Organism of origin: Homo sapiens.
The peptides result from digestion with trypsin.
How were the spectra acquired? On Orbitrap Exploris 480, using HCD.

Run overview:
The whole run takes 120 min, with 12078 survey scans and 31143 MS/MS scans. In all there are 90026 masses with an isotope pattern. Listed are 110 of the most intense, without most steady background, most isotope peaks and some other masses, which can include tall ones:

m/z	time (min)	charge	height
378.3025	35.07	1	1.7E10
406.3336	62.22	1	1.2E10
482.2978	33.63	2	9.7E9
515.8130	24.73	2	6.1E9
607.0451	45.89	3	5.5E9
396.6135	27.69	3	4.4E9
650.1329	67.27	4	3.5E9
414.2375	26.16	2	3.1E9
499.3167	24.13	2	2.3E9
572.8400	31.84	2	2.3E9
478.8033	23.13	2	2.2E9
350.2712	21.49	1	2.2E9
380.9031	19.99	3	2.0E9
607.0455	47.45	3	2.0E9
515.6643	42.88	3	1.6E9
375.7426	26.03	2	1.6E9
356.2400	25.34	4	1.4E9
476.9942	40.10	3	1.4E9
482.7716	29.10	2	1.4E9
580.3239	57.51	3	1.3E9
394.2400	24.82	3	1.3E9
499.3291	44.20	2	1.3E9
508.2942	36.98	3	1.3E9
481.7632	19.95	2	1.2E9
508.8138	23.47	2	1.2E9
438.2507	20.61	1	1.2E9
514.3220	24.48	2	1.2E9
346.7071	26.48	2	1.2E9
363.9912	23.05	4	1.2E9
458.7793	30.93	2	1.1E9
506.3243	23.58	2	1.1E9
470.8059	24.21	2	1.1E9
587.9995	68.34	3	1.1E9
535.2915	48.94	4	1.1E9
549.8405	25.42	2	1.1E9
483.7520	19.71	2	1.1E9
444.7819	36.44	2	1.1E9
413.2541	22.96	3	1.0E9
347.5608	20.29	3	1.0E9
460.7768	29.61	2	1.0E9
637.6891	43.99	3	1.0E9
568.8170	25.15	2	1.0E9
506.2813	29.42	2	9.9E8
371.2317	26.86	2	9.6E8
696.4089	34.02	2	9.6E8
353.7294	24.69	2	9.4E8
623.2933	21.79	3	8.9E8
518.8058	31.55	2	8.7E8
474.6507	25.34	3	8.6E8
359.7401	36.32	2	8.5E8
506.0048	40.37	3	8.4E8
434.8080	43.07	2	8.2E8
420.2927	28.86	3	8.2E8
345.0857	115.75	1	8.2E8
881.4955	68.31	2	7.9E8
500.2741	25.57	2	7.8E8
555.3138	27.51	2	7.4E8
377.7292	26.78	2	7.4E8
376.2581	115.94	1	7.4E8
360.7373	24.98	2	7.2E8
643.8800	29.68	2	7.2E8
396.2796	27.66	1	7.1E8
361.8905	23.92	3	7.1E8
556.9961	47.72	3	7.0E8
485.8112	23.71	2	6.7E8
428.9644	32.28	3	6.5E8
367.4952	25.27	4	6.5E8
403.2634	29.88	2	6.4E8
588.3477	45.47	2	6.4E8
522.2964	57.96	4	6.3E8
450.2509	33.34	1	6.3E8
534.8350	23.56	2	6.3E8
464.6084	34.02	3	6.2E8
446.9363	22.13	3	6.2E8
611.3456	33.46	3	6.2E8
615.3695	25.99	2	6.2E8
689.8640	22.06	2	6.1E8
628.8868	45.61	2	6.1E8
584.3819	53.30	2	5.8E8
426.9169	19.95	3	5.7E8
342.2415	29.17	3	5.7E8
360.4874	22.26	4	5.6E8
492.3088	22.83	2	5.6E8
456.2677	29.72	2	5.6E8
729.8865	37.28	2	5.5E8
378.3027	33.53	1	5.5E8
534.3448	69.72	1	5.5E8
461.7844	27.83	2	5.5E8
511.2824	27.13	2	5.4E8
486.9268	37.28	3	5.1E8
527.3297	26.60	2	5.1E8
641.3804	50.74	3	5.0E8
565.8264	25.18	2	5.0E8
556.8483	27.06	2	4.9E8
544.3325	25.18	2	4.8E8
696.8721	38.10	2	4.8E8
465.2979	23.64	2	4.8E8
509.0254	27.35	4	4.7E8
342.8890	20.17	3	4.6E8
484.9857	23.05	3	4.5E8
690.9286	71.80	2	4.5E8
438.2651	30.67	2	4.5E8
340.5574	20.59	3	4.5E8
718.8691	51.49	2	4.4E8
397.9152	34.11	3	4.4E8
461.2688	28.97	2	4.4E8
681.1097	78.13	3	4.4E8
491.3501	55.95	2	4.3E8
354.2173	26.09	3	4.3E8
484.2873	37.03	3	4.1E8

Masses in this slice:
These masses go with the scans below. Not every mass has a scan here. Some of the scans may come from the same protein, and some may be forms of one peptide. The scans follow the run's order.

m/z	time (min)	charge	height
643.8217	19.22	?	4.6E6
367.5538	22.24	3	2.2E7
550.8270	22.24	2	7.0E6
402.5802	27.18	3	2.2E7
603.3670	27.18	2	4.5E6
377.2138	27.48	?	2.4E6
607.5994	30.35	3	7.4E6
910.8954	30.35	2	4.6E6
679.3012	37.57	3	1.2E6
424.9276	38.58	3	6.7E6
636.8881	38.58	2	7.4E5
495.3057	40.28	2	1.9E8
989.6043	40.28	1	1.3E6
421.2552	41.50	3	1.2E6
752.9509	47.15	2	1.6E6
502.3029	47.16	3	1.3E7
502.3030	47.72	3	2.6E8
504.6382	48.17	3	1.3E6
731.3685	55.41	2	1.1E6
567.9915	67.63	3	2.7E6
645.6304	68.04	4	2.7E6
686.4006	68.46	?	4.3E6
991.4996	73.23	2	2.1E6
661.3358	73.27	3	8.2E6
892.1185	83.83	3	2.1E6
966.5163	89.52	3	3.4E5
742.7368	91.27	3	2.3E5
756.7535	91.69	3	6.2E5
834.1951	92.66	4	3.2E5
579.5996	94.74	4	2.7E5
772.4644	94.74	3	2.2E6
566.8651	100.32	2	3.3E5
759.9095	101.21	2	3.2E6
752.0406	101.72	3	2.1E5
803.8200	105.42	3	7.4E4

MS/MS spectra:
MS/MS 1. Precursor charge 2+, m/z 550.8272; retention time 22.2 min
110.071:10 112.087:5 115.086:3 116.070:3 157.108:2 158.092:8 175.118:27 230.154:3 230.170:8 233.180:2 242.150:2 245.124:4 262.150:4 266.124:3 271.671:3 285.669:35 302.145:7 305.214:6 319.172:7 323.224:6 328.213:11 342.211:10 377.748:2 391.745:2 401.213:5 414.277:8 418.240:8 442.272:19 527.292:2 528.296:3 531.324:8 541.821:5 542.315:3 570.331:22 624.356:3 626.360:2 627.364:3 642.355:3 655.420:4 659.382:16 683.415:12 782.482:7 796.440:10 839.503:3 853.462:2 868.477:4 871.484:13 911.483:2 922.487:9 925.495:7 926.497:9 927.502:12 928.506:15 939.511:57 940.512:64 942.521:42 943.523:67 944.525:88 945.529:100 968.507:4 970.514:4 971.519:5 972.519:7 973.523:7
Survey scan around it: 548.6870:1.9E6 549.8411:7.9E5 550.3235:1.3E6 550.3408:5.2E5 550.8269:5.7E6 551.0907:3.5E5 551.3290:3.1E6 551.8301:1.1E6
First choice: [TMTpro]-HQIVGSR [0.99]
Assignments: imm(H) 110.071 | imm(R-17) 112.087 | y1-18 157.108 | y1-17 158.092 | y1 175.118 | y2-17 245.124 | y2 262.150 | y3-17 302.145 | tag ion 305.214 | y3 319.172 | b4^2 391.745 | y4-17 401.213 | a1 414.277 | y4 418.240 | b1 442.272 | y5 531.324 | parent-18^2 541.821 | parent-17^2 542.315 | b2 570.331 | y6-17 642.355 | a3 655.420 | y6 659.382 | b3 683.415 | b4 782.482 | b5 839.503

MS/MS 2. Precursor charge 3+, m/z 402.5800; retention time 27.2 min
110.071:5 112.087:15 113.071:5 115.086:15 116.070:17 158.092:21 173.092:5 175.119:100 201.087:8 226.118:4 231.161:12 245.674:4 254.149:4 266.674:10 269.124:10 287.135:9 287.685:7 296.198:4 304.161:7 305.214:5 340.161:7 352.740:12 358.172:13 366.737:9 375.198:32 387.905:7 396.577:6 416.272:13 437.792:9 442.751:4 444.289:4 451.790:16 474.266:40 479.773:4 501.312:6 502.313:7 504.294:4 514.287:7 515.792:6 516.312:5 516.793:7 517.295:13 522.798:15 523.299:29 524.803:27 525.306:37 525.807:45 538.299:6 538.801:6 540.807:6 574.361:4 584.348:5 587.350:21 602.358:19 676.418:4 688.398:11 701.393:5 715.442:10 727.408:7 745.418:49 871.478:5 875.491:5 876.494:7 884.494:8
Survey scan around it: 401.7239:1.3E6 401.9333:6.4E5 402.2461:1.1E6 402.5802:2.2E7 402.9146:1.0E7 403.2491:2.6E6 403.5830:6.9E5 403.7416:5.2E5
First choice: [TMTpro]-RGTLVAER [0.99]
Assignments: imm(R-17) 112.087 | y1-17 158.092 | int. AE-28 173.092 | y1 175.119 | int. AE 201.087 | b1^2 231.161 | y2-17 287.135 | y2 304.161 | tag ion 305.214 | y3-17 358.172 | b4^2 366.737 | y3 375.198 | parent-18^3 396.577 | b5^2 416.272 | b6^2 451.790 | y4 474.266 | b2-17 501.312 | b7^2 516.312 | y5 587.350 | b3-17 602.358 | y6 688.398 | b4-17 715.442 | y7-18 727.408 | y7 745.418

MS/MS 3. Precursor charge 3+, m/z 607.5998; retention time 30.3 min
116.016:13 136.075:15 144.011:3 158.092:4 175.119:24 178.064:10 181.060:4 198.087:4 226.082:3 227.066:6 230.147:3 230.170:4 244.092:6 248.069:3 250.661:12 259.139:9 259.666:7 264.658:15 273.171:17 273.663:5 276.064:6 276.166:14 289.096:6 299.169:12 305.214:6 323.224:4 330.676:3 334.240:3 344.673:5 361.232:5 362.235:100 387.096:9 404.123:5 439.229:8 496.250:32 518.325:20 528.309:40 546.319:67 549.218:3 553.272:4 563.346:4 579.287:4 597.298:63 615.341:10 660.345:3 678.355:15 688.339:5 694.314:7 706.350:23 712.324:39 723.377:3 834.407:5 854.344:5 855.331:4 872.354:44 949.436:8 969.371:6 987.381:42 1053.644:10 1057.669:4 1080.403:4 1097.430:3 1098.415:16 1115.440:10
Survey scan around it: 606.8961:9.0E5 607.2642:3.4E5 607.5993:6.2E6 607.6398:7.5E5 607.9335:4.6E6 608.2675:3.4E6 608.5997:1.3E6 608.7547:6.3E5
First choice: [TMTpro]-GPSC[Carbamidomethyl]QDC[Carbamidomethyl]DTGYTR [0.99]
Assignments: imm(Y) 136.075 | y1-17 158.092 | y1 175.119 | int. QD 244.092 | int. SC[Carbamidomethyl] 248.069 | y2-17 259.139 | int. DC[Carbamidomethyl] 276.064 | y2 276.166 | int. C[Carbamidomethyl]Q 289.096 | tag ion 305.214 | a1 334.240 | b1 362.235 | int. C[Carbamidomethyl]QD 404.123 | y3 439.229 | y4 496.250 | a3 518.325 | b3-18 528.309 | b3 546.319 | y9-18^2 549.218 | y5-18 579.287 | y5 597.298 | a4 678.355 | b4-18 688.339 | y6-18 694.314 | b4 706.350 | y6 712.324 | b5 834.407 | y7-18 854.344 | y7-17 855.331 | y7 872.354 | b6 949.436 | y8-18 969.371 | y8 987.381 | y9-18 1097.430 | y9-17 1098.415 | y9 1115.440

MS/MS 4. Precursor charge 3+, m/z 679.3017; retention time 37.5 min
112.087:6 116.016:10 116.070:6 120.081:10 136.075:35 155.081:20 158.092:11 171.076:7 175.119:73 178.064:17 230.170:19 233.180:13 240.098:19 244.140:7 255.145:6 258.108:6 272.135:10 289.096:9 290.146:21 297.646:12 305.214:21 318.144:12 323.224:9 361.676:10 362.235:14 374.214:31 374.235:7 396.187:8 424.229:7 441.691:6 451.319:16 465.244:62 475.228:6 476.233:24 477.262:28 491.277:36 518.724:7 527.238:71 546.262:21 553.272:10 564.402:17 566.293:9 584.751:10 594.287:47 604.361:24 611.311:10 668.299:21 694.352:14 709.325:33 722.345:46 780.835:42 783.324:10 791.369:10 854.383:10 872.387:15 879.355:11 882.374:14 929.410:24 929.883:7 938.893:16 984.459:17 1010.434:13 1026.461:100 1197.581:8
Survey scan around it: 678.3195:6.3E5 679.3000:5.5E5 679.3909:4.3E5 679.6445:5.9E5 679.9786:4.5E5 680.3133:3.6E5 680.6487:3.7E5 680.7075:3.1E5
First choice: [TMTpro]-C[Carbamidomethyl]EQC[Carbamidomethyl]QPGYYGDAQR [0.99]
Assignments: imm(R-17) 112.087 | imm(Y) 136.075 | int. PG 155.081 | y1-17 158.092 | y1 175.119 | int. EQ-18 240.098 | int. EQ 258.108 | int. QC[Carbamidomethyl] 289.096 | tag ion 305.214 | int. PGY 318.144 | y3 374.214 | b1 465.244 | y5 546.262 | a2 566.293 | b2 594.287 | a3 694.352 | y6 709.325 | b3 722.345 | y7-18 854.383 | y7 872.387 | b4 882.374 | y8 929.410 | b5 1010.434 | y9 1026.461

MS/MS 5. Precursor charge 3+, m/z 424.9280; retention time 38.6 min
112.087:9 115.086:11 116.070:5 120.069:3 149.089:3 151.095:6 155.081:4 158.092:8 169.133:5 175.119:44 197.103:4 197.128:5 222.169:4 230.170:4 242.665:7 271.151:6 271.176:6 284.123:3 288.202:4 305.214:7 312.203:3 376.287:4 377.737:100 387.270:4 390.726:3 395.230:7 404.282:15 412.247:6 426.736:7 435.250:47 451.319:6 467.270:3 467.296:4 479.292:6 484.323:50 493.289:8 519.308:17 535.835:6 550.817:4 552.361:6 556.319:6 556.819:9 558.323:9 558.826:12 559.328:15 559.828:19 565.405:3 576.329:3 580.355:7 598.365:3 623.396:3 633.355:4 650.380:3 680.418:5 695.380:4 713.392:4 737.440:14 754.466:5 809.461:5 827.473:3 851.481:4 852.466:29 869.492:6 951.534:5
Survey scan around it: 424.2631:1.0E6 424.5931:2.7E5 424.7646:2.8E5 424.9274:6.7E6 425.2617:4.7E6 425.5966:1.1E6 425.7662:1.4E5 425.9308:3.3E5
First choice: [TMTpro]-VN[Deamidated]GGRPVLR [0.99]
Assignments: imm(R-17) 112.087 | y1-17 158.092 | int. PV-28 169.133 | y1 175.119 | int. PV 197.128 | y4^2 242.665 | int. GGR 271.151 | y2-17 271.176 | y2 288.202 | tag ion 305.214 | y5-17^2 312.203 | a1 376.287 | y7^2 377.737 | y3 387.270 | b5^2 395.230 | b1 404.282 | y8-17^2 426.736 | y8^2 435.250 | y4-17 467.296 | y4 484.323 | b7^2 493.289 | b2 519.308 | b3-18 558.323 | b3 576.329 | y5-17 623.396 | b4 633.355 | y6-17 680.418 | y7-17 737.440 | y7 754.466 | y8-17 852.466 | y8 869.492

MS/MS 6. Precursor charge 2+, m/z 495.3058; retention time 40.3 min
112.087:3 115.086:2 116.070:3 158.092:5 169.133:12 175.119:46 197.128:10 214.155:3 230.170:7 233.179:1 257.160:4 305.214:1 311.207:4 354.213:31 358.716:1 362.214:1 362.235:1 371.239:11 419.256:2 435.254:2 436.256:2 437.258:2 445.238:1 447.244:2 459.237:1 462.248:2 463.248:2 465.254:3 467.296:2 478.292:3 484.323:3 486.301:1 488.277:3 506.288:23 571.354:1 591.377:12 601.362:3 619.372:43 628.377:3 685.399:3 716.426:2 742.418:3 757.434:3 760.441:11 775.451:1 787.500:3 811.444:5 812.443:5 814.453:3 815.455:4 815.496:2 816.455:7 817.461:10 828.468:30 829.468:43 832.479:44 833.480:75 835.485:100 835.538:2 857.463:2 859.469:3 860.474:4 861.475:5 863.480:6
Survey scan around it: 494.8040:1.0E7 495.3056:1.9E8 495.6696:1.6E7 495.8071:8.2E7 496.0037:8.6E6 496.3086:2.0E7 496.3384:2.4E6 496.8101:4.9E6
First choice: [TMTpro]-GGSLPVR [0.99]
Assignments: imm(R-17) 112.087 | y1-17 158.092 | y1 175.119 | y2-17 257.160 | tag ion 305.214 | y3-17 354.213 | b1 362.235 | y3 371.239 | b2 419.256 | y4-17 467.296 | a3 478.292 | y4 484.323 | parent-18^2 486.301 | b3-18 488.277 | b3 506.288 | y5 571.354 | a4 591.377 | b4-18 601.362 | b4 619.372 | y6 628.377 | b5 716.426 | a6 787.500 | b6 815.496

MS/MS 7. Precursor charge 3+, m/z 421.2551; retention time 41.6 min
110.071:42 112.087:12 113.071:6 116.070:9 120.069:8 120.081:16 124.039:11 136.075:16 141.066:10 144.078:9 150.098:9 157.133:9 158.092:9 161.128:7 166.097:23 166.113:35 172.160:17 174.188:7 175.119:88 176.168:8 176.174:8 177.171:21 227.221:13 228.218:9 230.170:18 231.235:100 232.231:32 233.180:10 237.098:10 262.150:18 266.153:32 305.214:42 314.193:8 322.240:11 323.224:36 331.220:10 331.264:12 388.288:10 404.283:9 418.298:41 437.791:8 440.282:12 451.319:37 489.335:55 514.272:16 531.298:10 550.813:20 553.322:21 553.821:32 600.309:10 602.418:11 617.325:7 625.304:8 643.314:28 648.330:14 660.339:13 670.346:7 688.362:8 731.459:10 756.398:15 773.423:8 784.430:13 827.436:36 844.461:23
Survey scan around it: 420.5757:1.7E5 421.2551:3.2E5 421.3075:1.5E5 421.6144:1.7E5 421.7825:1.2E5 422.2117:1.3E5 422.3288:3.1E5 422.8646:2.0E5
First choice: [TMTpro]-LAIEAERR [0.99]
Assignments: imm(R-17) 112.087 | y1-17 158.092 | y2^2 166.113 | y1 175.119 | y4^2 266.153 | tag ion 305.214 | y2-17 314.193 | y2 331.220 | b1 418.298 | b2 489.335 | y4-17 514.272 | y4 531.298 | b3 602.418 | y5-17 643.314 | y5 660.339 | b4 731.459 | y6-17 756.398 | y6 773.423 | y7-17 827.436 | y7 844.461

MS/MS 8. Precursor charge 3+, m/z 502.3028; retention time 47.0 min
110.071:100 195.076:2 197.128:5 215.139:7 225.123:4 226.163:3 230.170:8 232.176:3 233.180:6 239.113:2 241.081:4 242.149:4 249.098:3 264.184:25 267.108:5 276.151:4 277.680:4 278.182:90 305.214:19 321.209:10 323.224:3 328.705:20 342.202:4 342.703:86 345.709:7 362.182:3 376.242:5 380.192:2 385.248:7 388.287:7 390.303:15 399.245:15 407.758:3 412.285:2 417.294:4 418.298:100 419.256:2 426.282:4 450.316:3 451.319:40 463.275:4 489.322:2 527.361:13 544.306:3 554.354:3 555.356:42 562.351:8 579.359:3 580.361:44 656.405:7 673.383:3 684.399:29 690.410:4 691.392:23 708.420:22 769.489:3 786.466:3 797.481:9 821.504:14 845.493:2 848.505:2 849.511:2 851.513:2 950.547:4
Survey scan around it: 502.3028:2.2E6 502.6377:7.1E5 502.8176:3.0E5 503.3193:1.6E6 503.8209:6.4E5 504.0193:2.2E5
First choice: [TMTpro]-LHELQEK[TMTpro] [0.85]
Assignments: imm(H) 110.071 | y1^2 226.163 | int. HE-28 239.113 | int. LQ 242.149 | int. HE-18 249.098 | int. HE 267.108 | b2^2 278.182 | tag ion 305.214 | b3^2 342.703 | y3-18^2 345.709 | int. HEL-18 362.182 | int. HEL 380.192 | a1 390.303 | b4^2 399.245 | b1 418.298 | y1 451.319 | b5^2 463.275 | a2 527.361 | y6^2 544.306 | b2 555.356 | y2-18 562.351 | y2 580.361 | a3 656.405 | b3 684.399 | y3-18 690.410 | y3-17 691.392 | y3 708.420 | a4 769.489 | b4 797.481 | y4 821.504 | y5 950.547

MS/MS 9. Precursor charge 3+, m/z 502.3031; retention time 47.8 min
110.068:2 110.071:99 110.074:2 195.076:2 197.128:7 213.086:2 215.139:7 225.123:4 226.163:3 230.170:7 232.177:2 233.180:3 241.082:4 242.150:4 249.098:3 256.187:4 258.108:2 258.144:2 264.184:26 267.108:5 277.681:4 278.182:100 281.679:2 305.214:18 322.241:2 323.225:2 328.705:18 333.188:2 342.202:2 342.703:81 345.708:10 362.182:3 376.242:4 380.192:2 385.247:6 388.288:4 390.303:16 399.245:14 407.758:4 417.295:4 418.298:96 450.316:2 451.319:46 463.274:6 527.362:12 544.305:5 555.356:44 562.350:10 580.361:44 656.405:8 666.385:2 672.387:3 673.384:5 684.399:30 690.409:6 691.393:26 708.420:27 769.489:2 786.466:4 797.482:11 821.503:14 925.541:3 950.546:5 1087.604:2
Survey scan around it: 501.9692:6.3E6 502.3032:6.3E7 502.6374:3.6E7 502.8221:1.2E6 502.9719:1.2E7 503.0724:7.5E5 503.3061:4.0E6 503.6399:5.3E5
The same precursor as scan 8. Shared peaks include scan 8's b5^2, y1, y1^2, y2, y3, y4, y5 and y6^2.
First choice: [TMTpro]-LHELQEK[TMTpro] [0.80]
Assignments: imm(H) 110.071 | y1^2 226.163 | int. LQ 242.150 | int. HE-18 249.098 | int. QE 258.108 | int. HE 267.108 | b2^2 278.182 | y2-18^2 281.679 | tag ion 305.214 | b3^2 342.703 | y3-18^2 345.708 | int. HEL-18 362.182 | int. HEL 380.192 | a1 390.303 | b4^2 399.245 | b1 418.298 | y1 451.319 | b5^2 463.274 | a2 527.362 | y6^2 544.305 | b2 555.356 | y2-18 562.350 | y2 580.361 | a3 656.405 | b3-18 666.385 | b3 684.399 | y3-18 690.409 | y3-17 691.393 | y3 708.420 | a4 769.489 | b4 797.482 | y4 821.503 | b5 925.541 | y5 950.546 | y6 1087.604

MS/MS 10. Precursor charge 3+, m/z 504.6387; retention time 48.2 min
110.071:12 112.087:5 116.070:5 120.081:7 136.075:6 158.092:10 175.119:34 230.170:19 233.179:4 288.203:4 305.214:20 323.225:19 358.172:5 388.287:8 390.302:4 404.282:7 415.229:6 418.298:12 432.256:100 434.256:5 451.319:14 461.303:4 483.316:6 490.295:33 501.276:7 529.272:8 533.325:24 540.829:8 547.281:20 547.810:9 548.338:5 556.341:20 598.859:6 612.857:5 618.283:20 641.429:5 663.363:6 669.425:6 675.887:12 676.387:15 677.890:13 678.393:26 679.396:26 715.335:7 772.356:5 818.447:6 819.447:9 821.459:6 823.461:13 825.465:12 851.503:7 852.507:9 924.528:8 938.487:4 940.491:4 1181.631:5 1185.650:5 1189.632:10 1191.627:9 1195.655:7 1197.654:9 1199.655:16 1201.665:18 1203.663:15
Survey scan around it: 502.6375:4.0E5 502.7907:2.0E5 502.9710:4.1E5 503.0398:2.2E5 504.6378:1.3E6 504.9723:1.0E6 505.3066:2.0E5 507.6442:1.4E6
First choice: [TMTpro]-LN[Deamidated]K[TMTpro]DGSLR [0.99]
Assignments: imm(R-17) 112.087 | y1-17 158.092 | y1 175.119 | y2 288.203 | tag ion 305.214 | a1 390.302 | y4-17 415.229 | b1 418.298 | y4 432.256 | b3^2 483.316 | y6^2 490.295 | y5-18 529.272 | b2 533.325 | b4^2 540.829 | y5 547.281 | y7^2 547.810 | b6^2 612.857 | int. N[Deamidated]K[TMTpro]D 663.363

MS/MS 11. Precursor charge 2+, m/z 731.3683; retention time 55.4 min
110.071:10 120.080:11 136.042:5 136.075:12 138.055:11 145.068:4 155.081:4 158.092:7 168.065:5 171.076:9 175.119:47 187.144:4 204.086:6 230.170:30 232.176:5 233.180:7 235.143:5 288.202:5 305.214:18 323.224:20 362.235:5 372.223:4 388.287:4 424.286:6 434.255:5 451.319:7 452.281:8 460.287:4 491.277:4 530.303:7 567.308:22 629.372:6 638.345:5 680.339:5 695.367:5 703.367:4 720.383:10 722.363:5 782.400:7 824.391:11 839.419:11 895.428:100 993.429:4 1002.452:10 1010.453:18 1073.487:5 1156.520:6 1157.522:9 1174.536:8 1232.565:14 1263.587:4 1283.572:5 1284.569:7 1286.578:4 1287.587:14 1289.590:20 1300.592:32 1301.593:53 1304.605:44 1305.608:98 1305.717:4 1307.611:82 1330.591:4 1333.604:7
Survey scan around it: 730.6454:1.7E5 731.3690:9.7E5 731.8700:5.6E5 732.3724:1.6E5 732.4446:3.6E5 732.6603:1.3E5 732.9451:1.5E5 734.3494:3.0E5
First choice: [TMTpro]-FDAGSGM[Dioxidation]ATIR [0.90]
Assignments: imm(F) 120.080 | y1-17 158.092 | y1 175.119 | y2 288.202 | tag ion 305.214 | y3-17 372.223 | a1 424.286 | b1 452.281 | y4 460.287 | b2 567.308 | b3 638.345 | y6 680.339 | b4 695.367 | parent-18^2 722.363 | b5 782.400 | y8 824.391 | b6 839.419 | y9 895.428 | y10-17 993.429 | b7 1002.452 | y10 1010.453 | b8 1073.487 | b9-18 1156.520 | b9-18 13C 1157.522 | b9 1174.536

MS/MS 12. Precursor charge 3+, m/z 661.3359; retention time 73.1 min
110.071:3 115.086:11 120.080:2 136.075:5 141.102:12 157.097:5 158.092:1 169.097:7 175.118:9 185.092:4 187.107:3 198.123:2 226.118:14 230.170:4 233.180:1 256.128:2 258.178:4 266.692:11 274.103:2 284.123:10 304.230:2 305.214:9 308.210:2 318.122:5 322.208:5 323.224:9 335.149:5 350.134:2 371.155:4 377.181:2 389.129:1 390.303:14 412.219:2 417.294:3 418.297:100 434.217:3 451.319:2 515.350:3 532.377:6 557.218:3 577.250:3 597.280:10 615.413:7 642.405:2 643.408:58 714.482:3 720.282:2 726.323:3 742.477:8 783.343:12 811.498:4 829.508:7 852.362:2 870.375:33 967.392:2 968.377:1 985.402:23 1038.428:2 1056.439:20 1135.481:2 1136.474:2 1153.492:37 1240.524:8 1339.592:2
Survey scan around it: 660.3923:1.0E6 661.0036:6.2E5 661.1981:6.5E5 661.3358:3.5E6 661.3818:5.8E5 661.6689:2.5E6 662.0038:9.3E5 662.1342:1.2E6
First choice: [TMTpro]-LPQVSPADSGEYVC[Carbamidomethyl]R [0.99]
Assignments: imm(Y) 136.075 | int. PA-28 141.102 | int. SP-28 157.097 | y1-17 158.092 | int. PA 169.097 | y1 175.118 | int. SP 185.092 | int. VS 187.107 | int. PQ-28 198.123 | int. PQ 226.118 | int. SPA 256.128 | int. ADS 274.103 | int. PAD 284.123 | tag ion 305.214 | y2-17 318.122 | y2 335.149 | int. GEY 350.134 | int. SPAD 371.155 | int. DSGE 389.129 | a1 390.303 | int. PQVS 412.219 | b1 418.297 | y3 434.217 | b2 515.350 | int. PADSGE 557.218 | y10^2 577.250 | y4 597.280 | a3 615.413 | b3 643.408 | a4 714.482 | y5 726.323 | b4 742.477 | y6 783.343 | b5-18 811.498 | b5 829.508 | y7-18 852.362 | y7 870.375 | y8-18 967.392 | y8-17 968.377 | y8 985.402 | y9-18 1038.428 | y9 1056.439 | y10-18 1135.481 | y10-17 1136.474 | y10 1153.492 | y11 1240.524 | y12 1339.592

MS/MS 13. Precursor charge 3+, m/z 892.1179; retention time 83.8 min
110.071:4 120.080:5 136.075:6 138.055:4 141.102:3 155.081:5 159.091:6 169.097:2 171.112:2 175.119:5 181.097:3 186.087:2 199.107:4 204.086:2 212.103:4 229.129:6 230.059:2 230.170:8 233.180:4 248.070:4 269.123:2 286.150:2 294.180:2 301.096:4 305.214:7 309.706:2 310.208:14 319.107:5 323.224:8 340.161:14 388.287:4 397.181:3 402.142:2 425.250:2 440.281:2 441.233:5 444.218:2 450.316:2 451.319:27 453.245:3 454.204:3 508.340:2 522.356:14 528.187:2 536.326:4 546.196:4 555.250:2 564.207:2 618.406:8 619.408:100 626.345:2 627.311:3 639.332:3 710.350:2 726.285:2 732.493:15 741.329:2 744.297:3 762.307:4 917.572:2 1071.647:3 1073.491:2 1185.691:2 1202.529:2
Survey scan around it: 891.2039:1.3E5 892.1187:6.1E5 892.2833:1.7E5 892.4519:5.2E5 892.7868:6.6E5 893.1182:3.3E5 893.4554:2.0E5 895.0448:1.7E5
First choice: C[Carbamidomethyl]SATGSPTPTLEWTGGPGGQLPAK[TMTpro] [0.99]
Assignments: int. PA-28 141.102 | int. GP 155.081 | imm(W) 159.091 | int. PA 169.097 | int. PT-28 171.112 | int. PT-18 181.097 | int. GQ 186.087 | int. PT 199.107 | int. GGP 212.103 | b2-18 230.059 | b2 248.070 | int. GGPG 269.123 | b3-18 301.096 | tag ion 305.214 | y3^2 310.208 | b3 319.107 | int. PGGQ 340.161 | b4-18 402.142 | int. PTLE 441.233 | y1 451.319 | int. PGGQL 453.245 | y2 522.356 | y8^2 536.326 | b6-18 546.196 | b6 564.207 | y3 619.408 | int. PTLEW 627.311 | int. PTPTLE 639.332 | y4 732.493 | b8-18 744.297 | b8 762.307 | y6 917.572 | y8 1071.647 | b11 1073.491 | y10 1185.691 | b12 1202.529

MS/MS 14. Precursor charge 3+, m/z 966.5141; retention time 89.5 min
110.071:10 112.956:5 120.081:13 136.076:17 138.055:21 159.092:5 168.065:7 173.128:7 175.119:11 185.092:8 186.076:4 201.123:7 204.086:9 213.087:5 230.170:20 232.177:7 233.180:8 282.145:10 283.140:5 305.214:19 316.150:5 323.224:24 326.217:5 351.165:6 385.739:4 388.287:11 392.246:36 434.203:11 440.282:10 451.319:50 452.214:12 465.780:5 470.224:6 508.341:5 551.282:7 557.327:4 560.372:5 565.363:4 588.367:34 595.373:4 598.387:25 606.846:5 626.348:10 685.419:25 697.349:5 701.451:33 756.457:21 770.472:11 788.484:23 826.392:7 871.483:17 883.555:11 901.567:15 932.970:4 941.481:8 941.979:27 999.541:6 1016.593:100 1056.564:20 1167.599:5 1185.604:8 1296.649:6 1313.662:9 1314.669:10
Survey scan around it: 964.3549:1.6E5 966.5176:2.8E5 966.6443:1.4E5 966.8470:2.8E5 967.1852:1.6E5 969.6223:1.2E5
First choice: [TMTpro]-SPVISIDPPSSTVQQ[Deamidated]GQDASFK[TMTpro] [0.95]
Assignments: imm(F) 120.081 | int. IS-28 173.128 | int. PS 185.092 | int. IS 201.123 | int. DP 213.087 | int. PPS 282.145 | tag ion 305.214 | int. SID 316.150 | b1 392.246 | y1 451.319 | int. PPSST 470.224 | a3 560.372 | b3 588.367 | y2 598.387 | y3 685.419 | b4 701.451 | y4 756.457 | b5-18 770.472 | b5 788.484 | y5 871.483 | b6-18 883.555 | b6 901.567 | y15-17^2 932.970 | y15^2 941.481 | y6 999.541 | b7 1016.593 | y7 1056.564 | y8-18 1167.599 | y8 1185.604 | y9-17 1296.649 | y9 1313.662 | y9 13C 1314.669

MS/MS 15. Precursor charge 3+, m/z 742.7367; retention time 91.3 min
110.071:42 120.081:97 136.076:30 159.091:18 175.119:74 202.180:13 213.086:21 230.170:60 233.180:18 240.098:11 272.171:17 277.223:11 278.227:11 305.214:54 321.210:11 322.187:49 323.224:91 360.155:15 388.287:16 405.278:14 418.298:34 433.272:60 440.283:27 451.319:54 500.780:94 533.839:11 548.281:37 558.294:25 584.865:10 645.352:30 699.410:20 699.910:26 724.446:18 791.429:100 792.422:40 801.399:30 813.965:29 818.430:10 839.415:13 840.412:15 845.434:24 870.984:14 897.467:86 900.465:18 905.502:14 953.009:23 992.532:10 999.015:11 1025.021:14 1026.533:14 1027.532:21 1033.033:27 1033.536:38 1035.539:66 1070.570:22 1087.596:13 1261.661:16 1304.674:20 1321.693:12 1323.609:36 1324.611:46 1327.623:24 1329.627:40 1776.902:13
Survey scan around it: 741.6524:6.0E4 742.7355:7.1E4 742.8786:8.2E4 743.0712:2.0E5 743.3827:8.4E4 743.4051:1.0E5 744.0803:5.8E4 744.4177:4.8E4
First choice: [TMTpro]-QPDFISFGLVGGRPEFR [0.99]
Assignments: imm(F) 120.081 | y1 175.119 | tag ion 305.214 | y2 322.187 | int. PDF 360.155 | a1 405.278 | b1 433.272 | y4 548.281 | b3 645.352 | y14^2 791.429 | b4 792.422 | y7-17 801.399 | y7 818.430 | y16^2 897.467 | y8-17 900.465 | b5 905.502 | b15^2 953.009 | b6 992.532 | b16^2 1026.533 | y10-17 1070.570 | y10 1087.596 | y12-17 1304.674 | y12 1321.693 | y16-17 1776.902

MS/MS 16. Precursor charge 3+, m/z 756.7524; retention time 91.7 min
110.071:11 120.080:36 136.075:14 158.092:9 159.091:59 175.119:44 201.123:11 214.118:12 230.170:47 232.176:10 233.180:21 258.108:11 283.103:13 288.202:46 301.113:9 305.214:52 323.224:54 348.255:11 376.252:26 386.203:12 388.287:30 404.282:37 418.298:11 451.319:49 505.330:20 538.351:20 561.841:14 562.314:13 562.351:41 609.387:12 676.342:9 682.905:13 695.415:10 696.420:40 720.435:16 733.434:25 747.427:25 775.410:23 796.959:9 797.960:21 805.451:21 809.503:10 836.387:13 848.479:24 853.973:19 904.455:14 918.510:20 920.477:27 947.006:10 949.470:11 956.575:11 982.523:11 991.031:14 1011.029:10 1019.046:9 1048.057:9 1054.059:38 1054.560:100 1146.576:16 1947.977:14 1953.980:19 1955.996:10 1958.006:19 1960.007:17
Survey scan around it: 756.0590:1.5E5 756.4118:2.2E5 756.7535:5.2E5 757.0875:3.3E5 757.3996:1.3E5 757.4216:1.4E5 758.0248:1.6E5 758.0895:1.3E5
First choice: [TMTpro]-AGEAGK[TMTpro]LEEVMQELR [0.99]
Assignments: y1-17 158.092 | y1 175.119 | int. GEA 258.108 | y2 288.202 | tag ion 305.214 | a1 348.255 | b1 376.252 | b6^2 561.841 | b3 562.314 | y5 676.342 | b8^2 682.905 | b9^2 747.427 | y6 775.410 | b10^2 796.959 | y12^2 853.973 | y7 904.455 | y14^2 947.006 | b13-17^2 982.523 | b13^2 991.031 | y9 1146.576

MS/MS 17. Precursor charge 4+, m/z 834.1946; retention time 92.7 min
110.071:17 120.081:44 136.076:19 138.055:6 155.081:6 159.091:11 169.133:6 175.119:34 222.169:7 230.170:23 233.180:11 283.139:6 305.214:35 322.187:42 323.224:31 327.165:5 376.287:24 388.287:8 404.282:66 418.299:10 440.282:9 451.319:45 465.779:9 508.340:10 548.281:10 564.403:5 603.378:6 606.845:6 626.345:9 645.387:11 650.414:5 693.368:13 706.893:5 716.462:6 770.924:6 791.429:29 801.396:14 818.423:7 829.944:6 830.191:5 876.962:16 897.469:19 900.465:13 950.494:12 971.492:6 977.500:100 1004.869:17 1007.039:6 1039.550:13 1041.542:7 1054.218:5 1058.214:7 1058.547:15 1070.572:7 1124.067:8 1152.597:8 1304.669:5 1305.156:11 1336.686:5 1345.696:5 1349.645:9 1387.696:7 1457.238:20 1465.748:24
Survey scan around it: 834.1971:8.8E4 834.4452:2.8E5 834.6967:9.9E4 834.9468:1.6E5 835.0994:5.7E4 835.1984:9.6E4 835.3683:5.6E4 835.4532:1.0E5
Compared with scan 15, the neutral mass is about 1107.56 Da heavier. Shared peaks include scan 15's y1, y2, y4, y7, y14^2 and y16^2.
First choice: [TMTpro]-VPGSPTNLAN[Deamidated]RQPDFISFGLVGGRPEFR [0.70]; [TMTpro]-VPGSPTN[Deamidated]LANRQPDFISFGLVGGRPEFR [0.20]
These differ only in where the modification sits.
Assignments for the leading candidate: imm(F) 120.081 | int. PG 155.081 | y1 175.119 | tag ion 305.214 | y2 322.187 | a1 376.287 | b1 404.282 | y4 548.281 | b4 645.387 | y18^3 693.368 | b11^2 706.893 | b12^2 770.924 | y14^2 791.429 | y7-17 801.396 | y7 818.423 | parent-17^4 829.944 | parent-17^4 13C 830.191 | b14^2 876.962 | y16^2 897.469 | y8-17 900.465 | b15^2 950.494 | y27^3 977.500 | b26^3 1004.869 | b16^2 1007.039 | y18^2 1039.550 | b17-18^2 1041.542 | y10-17 1070.572 | y20-17^2 1124.067 | b19^2 1152.597 | y12-17 1304.669 | y24-17^2 1336.686 | y27-17^2 1457.238 | y27^2 1465.748

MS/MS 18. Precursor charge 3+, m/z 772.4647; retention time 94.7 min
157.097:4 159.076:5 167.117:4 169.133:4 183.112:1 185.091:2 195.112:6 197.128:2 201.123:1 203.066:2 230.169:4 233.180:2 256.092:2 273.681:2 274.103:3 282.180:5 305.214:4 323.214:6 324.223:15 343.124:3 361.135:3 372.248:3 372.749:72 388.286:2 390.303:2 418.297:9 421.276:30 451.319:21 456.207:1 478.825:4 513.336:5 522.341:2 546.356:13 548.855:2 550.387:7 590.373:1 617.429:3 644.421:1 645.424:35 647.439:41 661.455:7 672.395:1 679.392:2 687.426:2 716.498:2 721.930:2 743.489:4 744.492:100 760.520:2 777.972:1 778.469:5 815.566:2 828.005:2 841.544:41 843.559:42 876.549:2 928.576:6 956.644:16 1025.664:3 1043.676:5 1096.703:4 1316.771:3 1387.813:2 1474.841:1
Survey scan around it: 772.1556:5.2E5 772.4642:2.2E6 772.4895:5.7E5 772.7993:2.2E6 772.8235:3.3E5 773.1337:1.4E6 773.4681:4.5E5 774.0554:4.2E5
First choice: [TMTpro]-IQVVVLSASDASPPPVK[TMTpro] [0.99]
Assignments: int. SP-28 157.097 | int. SA 159.076 | int. PP-28 167.117 | int. PV-28 169.133 | int. LS-18 183.112 | int. SP 185.091 | int. PP 195.112 | int. PV 197.128 | int. LS 201.123 | int. SD 203.066 | int. ASD-18 256.092 | int. ASD 274.103 | tag ion 305.214 | y3^2 324.223 | int. SASD 361.135 | y4^2 372.749 | a1 390.303 | b1 418.297 | y5^2 421.276 | y1 451.319 | b2 546.356 | y2 550.387 | a3 617.429 | b3 645.424 | y3 647.439 | a4 716.498 | b4 744.492 | a5 815.566 | y5 841.544 | b5 843.559 | y6 928.576 | b6 956.644 | b7-18 1025.664 | b7 1043.676 | b8-18 1096.703 | b10 1316.771 | b11 1387.813 | b12 1474.841

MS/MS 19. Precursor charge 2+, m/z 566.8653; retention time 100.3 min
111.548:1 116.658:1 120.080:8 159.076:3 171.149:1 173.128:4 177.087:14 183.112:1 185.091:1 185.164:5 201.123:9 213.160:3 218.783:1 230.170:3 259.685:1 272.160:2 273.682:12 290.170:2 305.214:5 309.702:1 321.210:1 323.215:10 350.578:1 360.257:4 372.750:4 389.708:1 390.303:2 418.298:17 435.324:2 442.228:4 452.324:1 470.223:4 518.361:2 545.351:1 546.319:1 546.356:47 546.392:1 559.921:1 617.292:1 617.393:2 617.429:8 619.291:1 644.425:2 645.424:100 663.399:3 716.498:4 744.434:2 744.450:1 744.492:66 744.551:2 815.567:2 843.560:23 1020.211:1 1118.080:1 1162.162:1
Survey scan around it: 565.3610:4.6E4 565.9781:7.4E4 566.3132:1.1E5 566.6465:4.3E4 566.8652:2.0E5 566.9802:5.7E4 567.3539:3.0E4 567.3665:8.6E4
Relative to scan 18, this peptide measures about 1182.66 Da lighter. Shared peaks include scan 18's b1, b2, b3, b4 and b5.
First choice: [TMTpro]-IQVVVLSA [0.99]
Assignments: y2-18 159.076 | int. LS-28 173.128 | y2 177.087 | int. LS-18 183.112 | int. VL-28 185.164 | int. LS 201.123 | int. VL 213.160 | y3-18 272.160 | y3 290.170 | tag ion 305.214 | a1 390.303 | b1 418.298 | a2 518.361 | b2 546.356 | a3 617.429 | b3 645.424 | a4 716.498 | b4 744.492 | a5 815.567 | b5 843.560

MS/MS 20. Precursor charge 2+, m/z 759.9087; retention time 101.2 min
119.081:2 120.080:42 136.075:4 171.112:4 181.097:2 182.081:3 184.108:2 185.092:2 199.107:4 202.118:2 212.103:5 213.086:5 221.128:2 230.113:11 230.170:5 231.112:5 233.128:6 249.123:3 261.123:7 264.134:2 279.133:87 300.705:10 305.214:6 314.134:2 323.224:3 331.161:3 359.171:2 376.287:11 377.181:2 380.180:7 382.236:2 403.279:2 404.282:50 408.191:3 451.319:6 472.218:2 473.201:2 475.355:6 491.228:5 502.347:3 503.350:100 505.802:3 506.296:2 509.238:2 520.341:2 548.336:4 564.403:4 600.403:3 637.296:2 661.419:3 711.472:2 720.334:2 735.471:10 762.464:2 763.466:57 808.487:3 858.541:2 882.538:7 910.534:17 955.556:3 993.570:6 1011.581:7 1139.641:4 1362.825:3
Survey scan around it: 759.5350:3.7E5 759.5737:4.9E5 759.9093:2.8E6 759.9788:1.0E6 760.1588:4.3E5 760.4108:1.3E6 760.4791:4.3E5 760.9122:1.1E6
First choice: [TMTpro]-VVPYFTQTPY [0.99]
Assignments: imm(F) 120.080 | imm(Y) 136.075 | int. TP-28 171.112 | int. TP-18 181.097 | y1 182.081 | int. TP 199.107 | int. TQ-28 202.118 | int. TQ-18 212.103 | int. FT-28 221.128 | int. TQ 230.113 | int. FT-18 231.112 | int. FT 249.123 | y2-18 261.123 | y2 279.133 | tag ion 305.214 | int. TQT 331.161 | int. FTQ-18 359.171 | a1 376.287 | int. FTQ 377.181 | y3 380.180 | b1 404.282 | int. PYF 408.191 | a2 475.355 | b2 503.350 | int. PYFT 509.238 | b3 600.403 | int. PYFTQ 637.296 | a4 735.471 | b4 763.466 | a5 882.538 | b5 910.534 | b6-18 993.570 | b6 1011.581 | b7 1139.641

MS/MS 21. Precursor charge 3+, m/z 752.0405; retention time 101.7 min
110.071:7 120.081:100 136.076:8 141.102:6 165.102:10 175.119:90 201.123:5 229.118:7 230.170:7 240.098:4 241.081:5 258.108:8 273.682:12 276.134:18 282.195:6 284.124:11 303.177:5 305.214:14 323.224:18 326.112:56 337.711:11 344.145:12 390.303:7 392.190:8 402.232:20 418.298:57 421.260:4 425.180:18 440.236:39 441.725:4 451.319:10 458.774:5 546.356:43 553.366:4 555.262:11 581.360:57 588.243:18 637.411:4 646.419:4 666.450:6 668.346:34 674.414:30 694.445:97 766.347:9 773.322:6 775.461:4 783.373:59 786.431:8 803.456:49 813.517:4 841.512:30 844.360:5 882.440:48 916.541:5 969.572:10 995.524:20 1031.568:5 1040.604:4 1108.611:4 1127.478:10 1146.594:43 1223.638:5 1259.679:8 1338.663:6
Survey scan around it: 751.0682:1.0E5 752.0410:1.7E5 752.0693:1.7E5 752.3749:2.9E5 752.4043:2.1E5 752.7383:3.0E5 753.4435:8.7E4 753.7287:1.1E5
First choice: [TMTpro]-LYIFQASPADAGQYVC[Trioxidation]R [0.90]
Assignments: imm(F) 120.081 | imm(Y) 136.076 | y1 175.119 | int. ADA 258.108 | int. FQ 276.134 | int. PAD 284.124 | tag ion 305.214 | y2 326.112 | a1 390.303 | b1 418.298 | y3 425.180 | a2 553.366 | b2 581.360 | y4 588.243 | a3 666.450 | b3 694.445 | y6 773.322 | a4 813.517 | b4 841.512 | y7 844.360 | b5 969.572 | b6 1040.604 | y10 1127.478

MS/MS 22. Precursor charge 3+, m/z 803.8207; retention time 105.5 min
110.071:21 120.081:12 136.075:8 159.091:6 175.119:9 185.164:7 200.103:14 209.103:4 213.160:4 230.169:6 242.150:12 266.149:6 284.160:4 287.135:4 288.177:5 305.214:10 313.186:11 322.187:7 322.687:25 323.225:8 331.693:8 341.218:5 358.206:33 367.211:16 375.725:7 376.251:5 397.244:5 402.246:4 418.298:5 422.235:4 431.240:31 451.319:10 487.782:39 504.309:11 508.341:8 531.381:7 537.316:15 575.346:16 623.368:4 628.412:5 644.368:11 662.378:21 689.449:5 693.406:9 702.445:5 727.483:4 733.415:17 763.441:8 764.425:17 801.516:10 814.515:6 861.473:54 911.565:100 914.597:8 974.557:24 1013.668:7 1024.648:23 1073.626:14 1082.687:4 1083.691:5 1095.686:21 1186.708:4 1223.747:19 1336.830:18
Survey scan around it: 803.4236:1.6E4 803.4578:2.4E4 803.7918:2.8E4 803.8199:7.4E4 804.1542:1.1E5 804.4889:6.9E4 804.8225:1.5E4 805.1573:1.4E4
First choice: [TMTpro]-AQASAQLVIQALPSVLINIR [0.99]
Assignments: y1 175.119 | int. LV-28 185.164 | int. QA 200.103 | int. LV 213.160 | int. QL 242.150 | int. PSV-18 266.149 | int. PSV 284.160 | int. QAS 287.135 | tag ion 305.214 | int. AQL 313.186 | int. QLV 341.218 | b1 376.251 | int. LPSV 397.244 | y3 402.246 | b2 504.309 | b3 575.346 | y5 628.412 | b4-18 644.368 | b4 662.378 | y6 727.483 | b5 733.415 | y7 814.515 | b6 861.473 | y8 911.565 | b7 974.557 | y9 1024.648 | b8 1073.626 | y10 1095.686 | b9 1186.708 | y11 1223.747 | y12 1336.830

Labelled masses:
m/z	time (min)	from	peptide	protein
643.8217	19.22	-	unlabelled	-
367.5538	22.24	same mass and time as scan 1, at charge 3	[TMTpro]-HQIVGSR	HSPG2
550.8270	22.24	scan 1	[TMTpro]-HQIVGSR	HSPG2
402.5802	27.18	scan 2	[TMTpro]-RGTLVAER	CORO1B
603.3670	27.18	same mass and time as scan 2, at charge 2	[TMTpro]-RGTLVAER	CORO1B
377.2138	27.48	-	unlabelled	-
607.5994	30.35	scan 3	[TMTpro]-GPSC[Carbamidomethyl]QDC[Carbamidomethyl]DTGYTR	HSPG2
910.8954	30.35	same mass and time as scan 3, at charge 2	[TMTpro]-GPSC[Carbamidomethyl]QDC[Carbamidomethyl]DTGYTR	HSPG2
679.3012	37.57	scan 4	[TMTpro]-C[Carbamidomethyl]EQC[Carbamidomethyl]QPGYYGDAQR	HSPG2
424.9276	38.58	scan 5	[TMTpro]-VN[Deamidated]GGRPVLR	HSPG2
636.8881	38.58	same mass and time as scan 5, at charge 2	[TMTpro]-VN[Deamidated]GGRPVLR	HSPG2
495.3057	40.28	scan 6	[TMTpro]-GGSLPVR	HSPG2
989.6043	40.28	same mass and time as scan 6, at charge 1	[TMTpro]-GGSLPVR	HSPG2
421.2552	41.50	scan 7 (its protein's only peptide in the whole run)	[TMTpro]-LAIEAERR	CCDC50 (rests on one peptide)
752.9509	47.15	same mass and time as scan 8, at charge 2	[TMTpro]-LHELQEK[TMTpro]	-
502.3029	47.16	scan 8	[TMTpro]-LHELQEK[TMTpro]	-
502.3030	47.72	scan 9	[TMTpro]-LHELQEK[TMTpro] (uncertain)	-
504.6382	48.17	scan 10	[TMTpro]-LN[Deamidated]K[TMTpro]DGSLR	HSPG2
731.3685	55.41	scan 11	[TMTpro]-FDAGSGM[Dioxidation]ATIR	HSPG2
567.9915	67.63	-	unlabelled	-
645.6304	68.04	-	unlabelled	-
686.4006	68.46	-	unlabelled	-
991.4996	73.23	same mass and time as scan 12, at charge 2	[TMTpro]-LPQVSPADSGEYVC[Carbamidomethyl]R	HSPG2
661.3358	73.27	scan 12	[TMTpro]-LPQVSPADSGEYVC[Carbamidomethyl]R	HSPG2
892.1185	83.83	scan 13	C[Carbamidomethyl]SATGSPTPTLEWTGGPGGQLPAK[TMTpro]	HSPG2
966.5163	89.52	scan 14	[TMTpro]-SPVISIDPPSSTVQQ[Deamidated]GQDASFK[TMTpro]	HSPG2
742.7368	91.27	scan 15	[TMTpro]-QPDFISFGLVGGRPEFR	HSPG2
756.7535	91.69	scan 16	[TMTpro]-AGEAGK[TMTpro]LEEVMQELR	CORO1B
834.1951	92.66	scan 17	[TMTpro]-VPGSPTNLAN[Deamidated]RQPDFISFGLVGGRPEFR (site uncertain)	HSPG2
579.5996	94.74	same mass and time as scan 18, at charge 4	[TMTpro]-IQVVVLSASDASPPPVK[TMTpro]	HSPG2
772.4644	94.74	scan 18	[TMTpro]-IQVVVLSASDASPPPVK[TMTpro]	HSPG2
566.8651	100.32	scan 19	[TMTpro]-IQVVVLSA	HSPG2
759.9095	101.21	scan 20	[TMTpro]-VVPYFTQTPY	HSPG2
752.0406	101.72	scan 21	[TMTpro]-LYIFQASPADAGQYVC[Trioxidation]R	HSPG2
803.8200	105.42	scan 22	[TMTpro]-AQASAQLVIQALPSVLINIR	HSPG2

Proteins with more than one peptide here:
- Scans 1, 3, 4, 5, 6, 10, 11, 12, 13, 14, 15, 17, 18, 19, 20, 21 and 22: 17 peptides of Basement membrane-specific heparan sulfate proteoglycan core protein (HSPG2, P98160). These scans cover residues 1134-1146, 1187-1200, 1887-1910, 2038-2054, 2104-2118, 2296-2312, 2378-2384, 2578-2584, 3021-3042, 3475-3494, 3662-3671, 3709-3747 and 4021-4037 of its 4391 residues.
- Scans 2 and 16: 2 peptides of Coronin-1B (CORO1B, Q9BR76). These scans cover residues 207-214 and 447-461 of its 489 residues.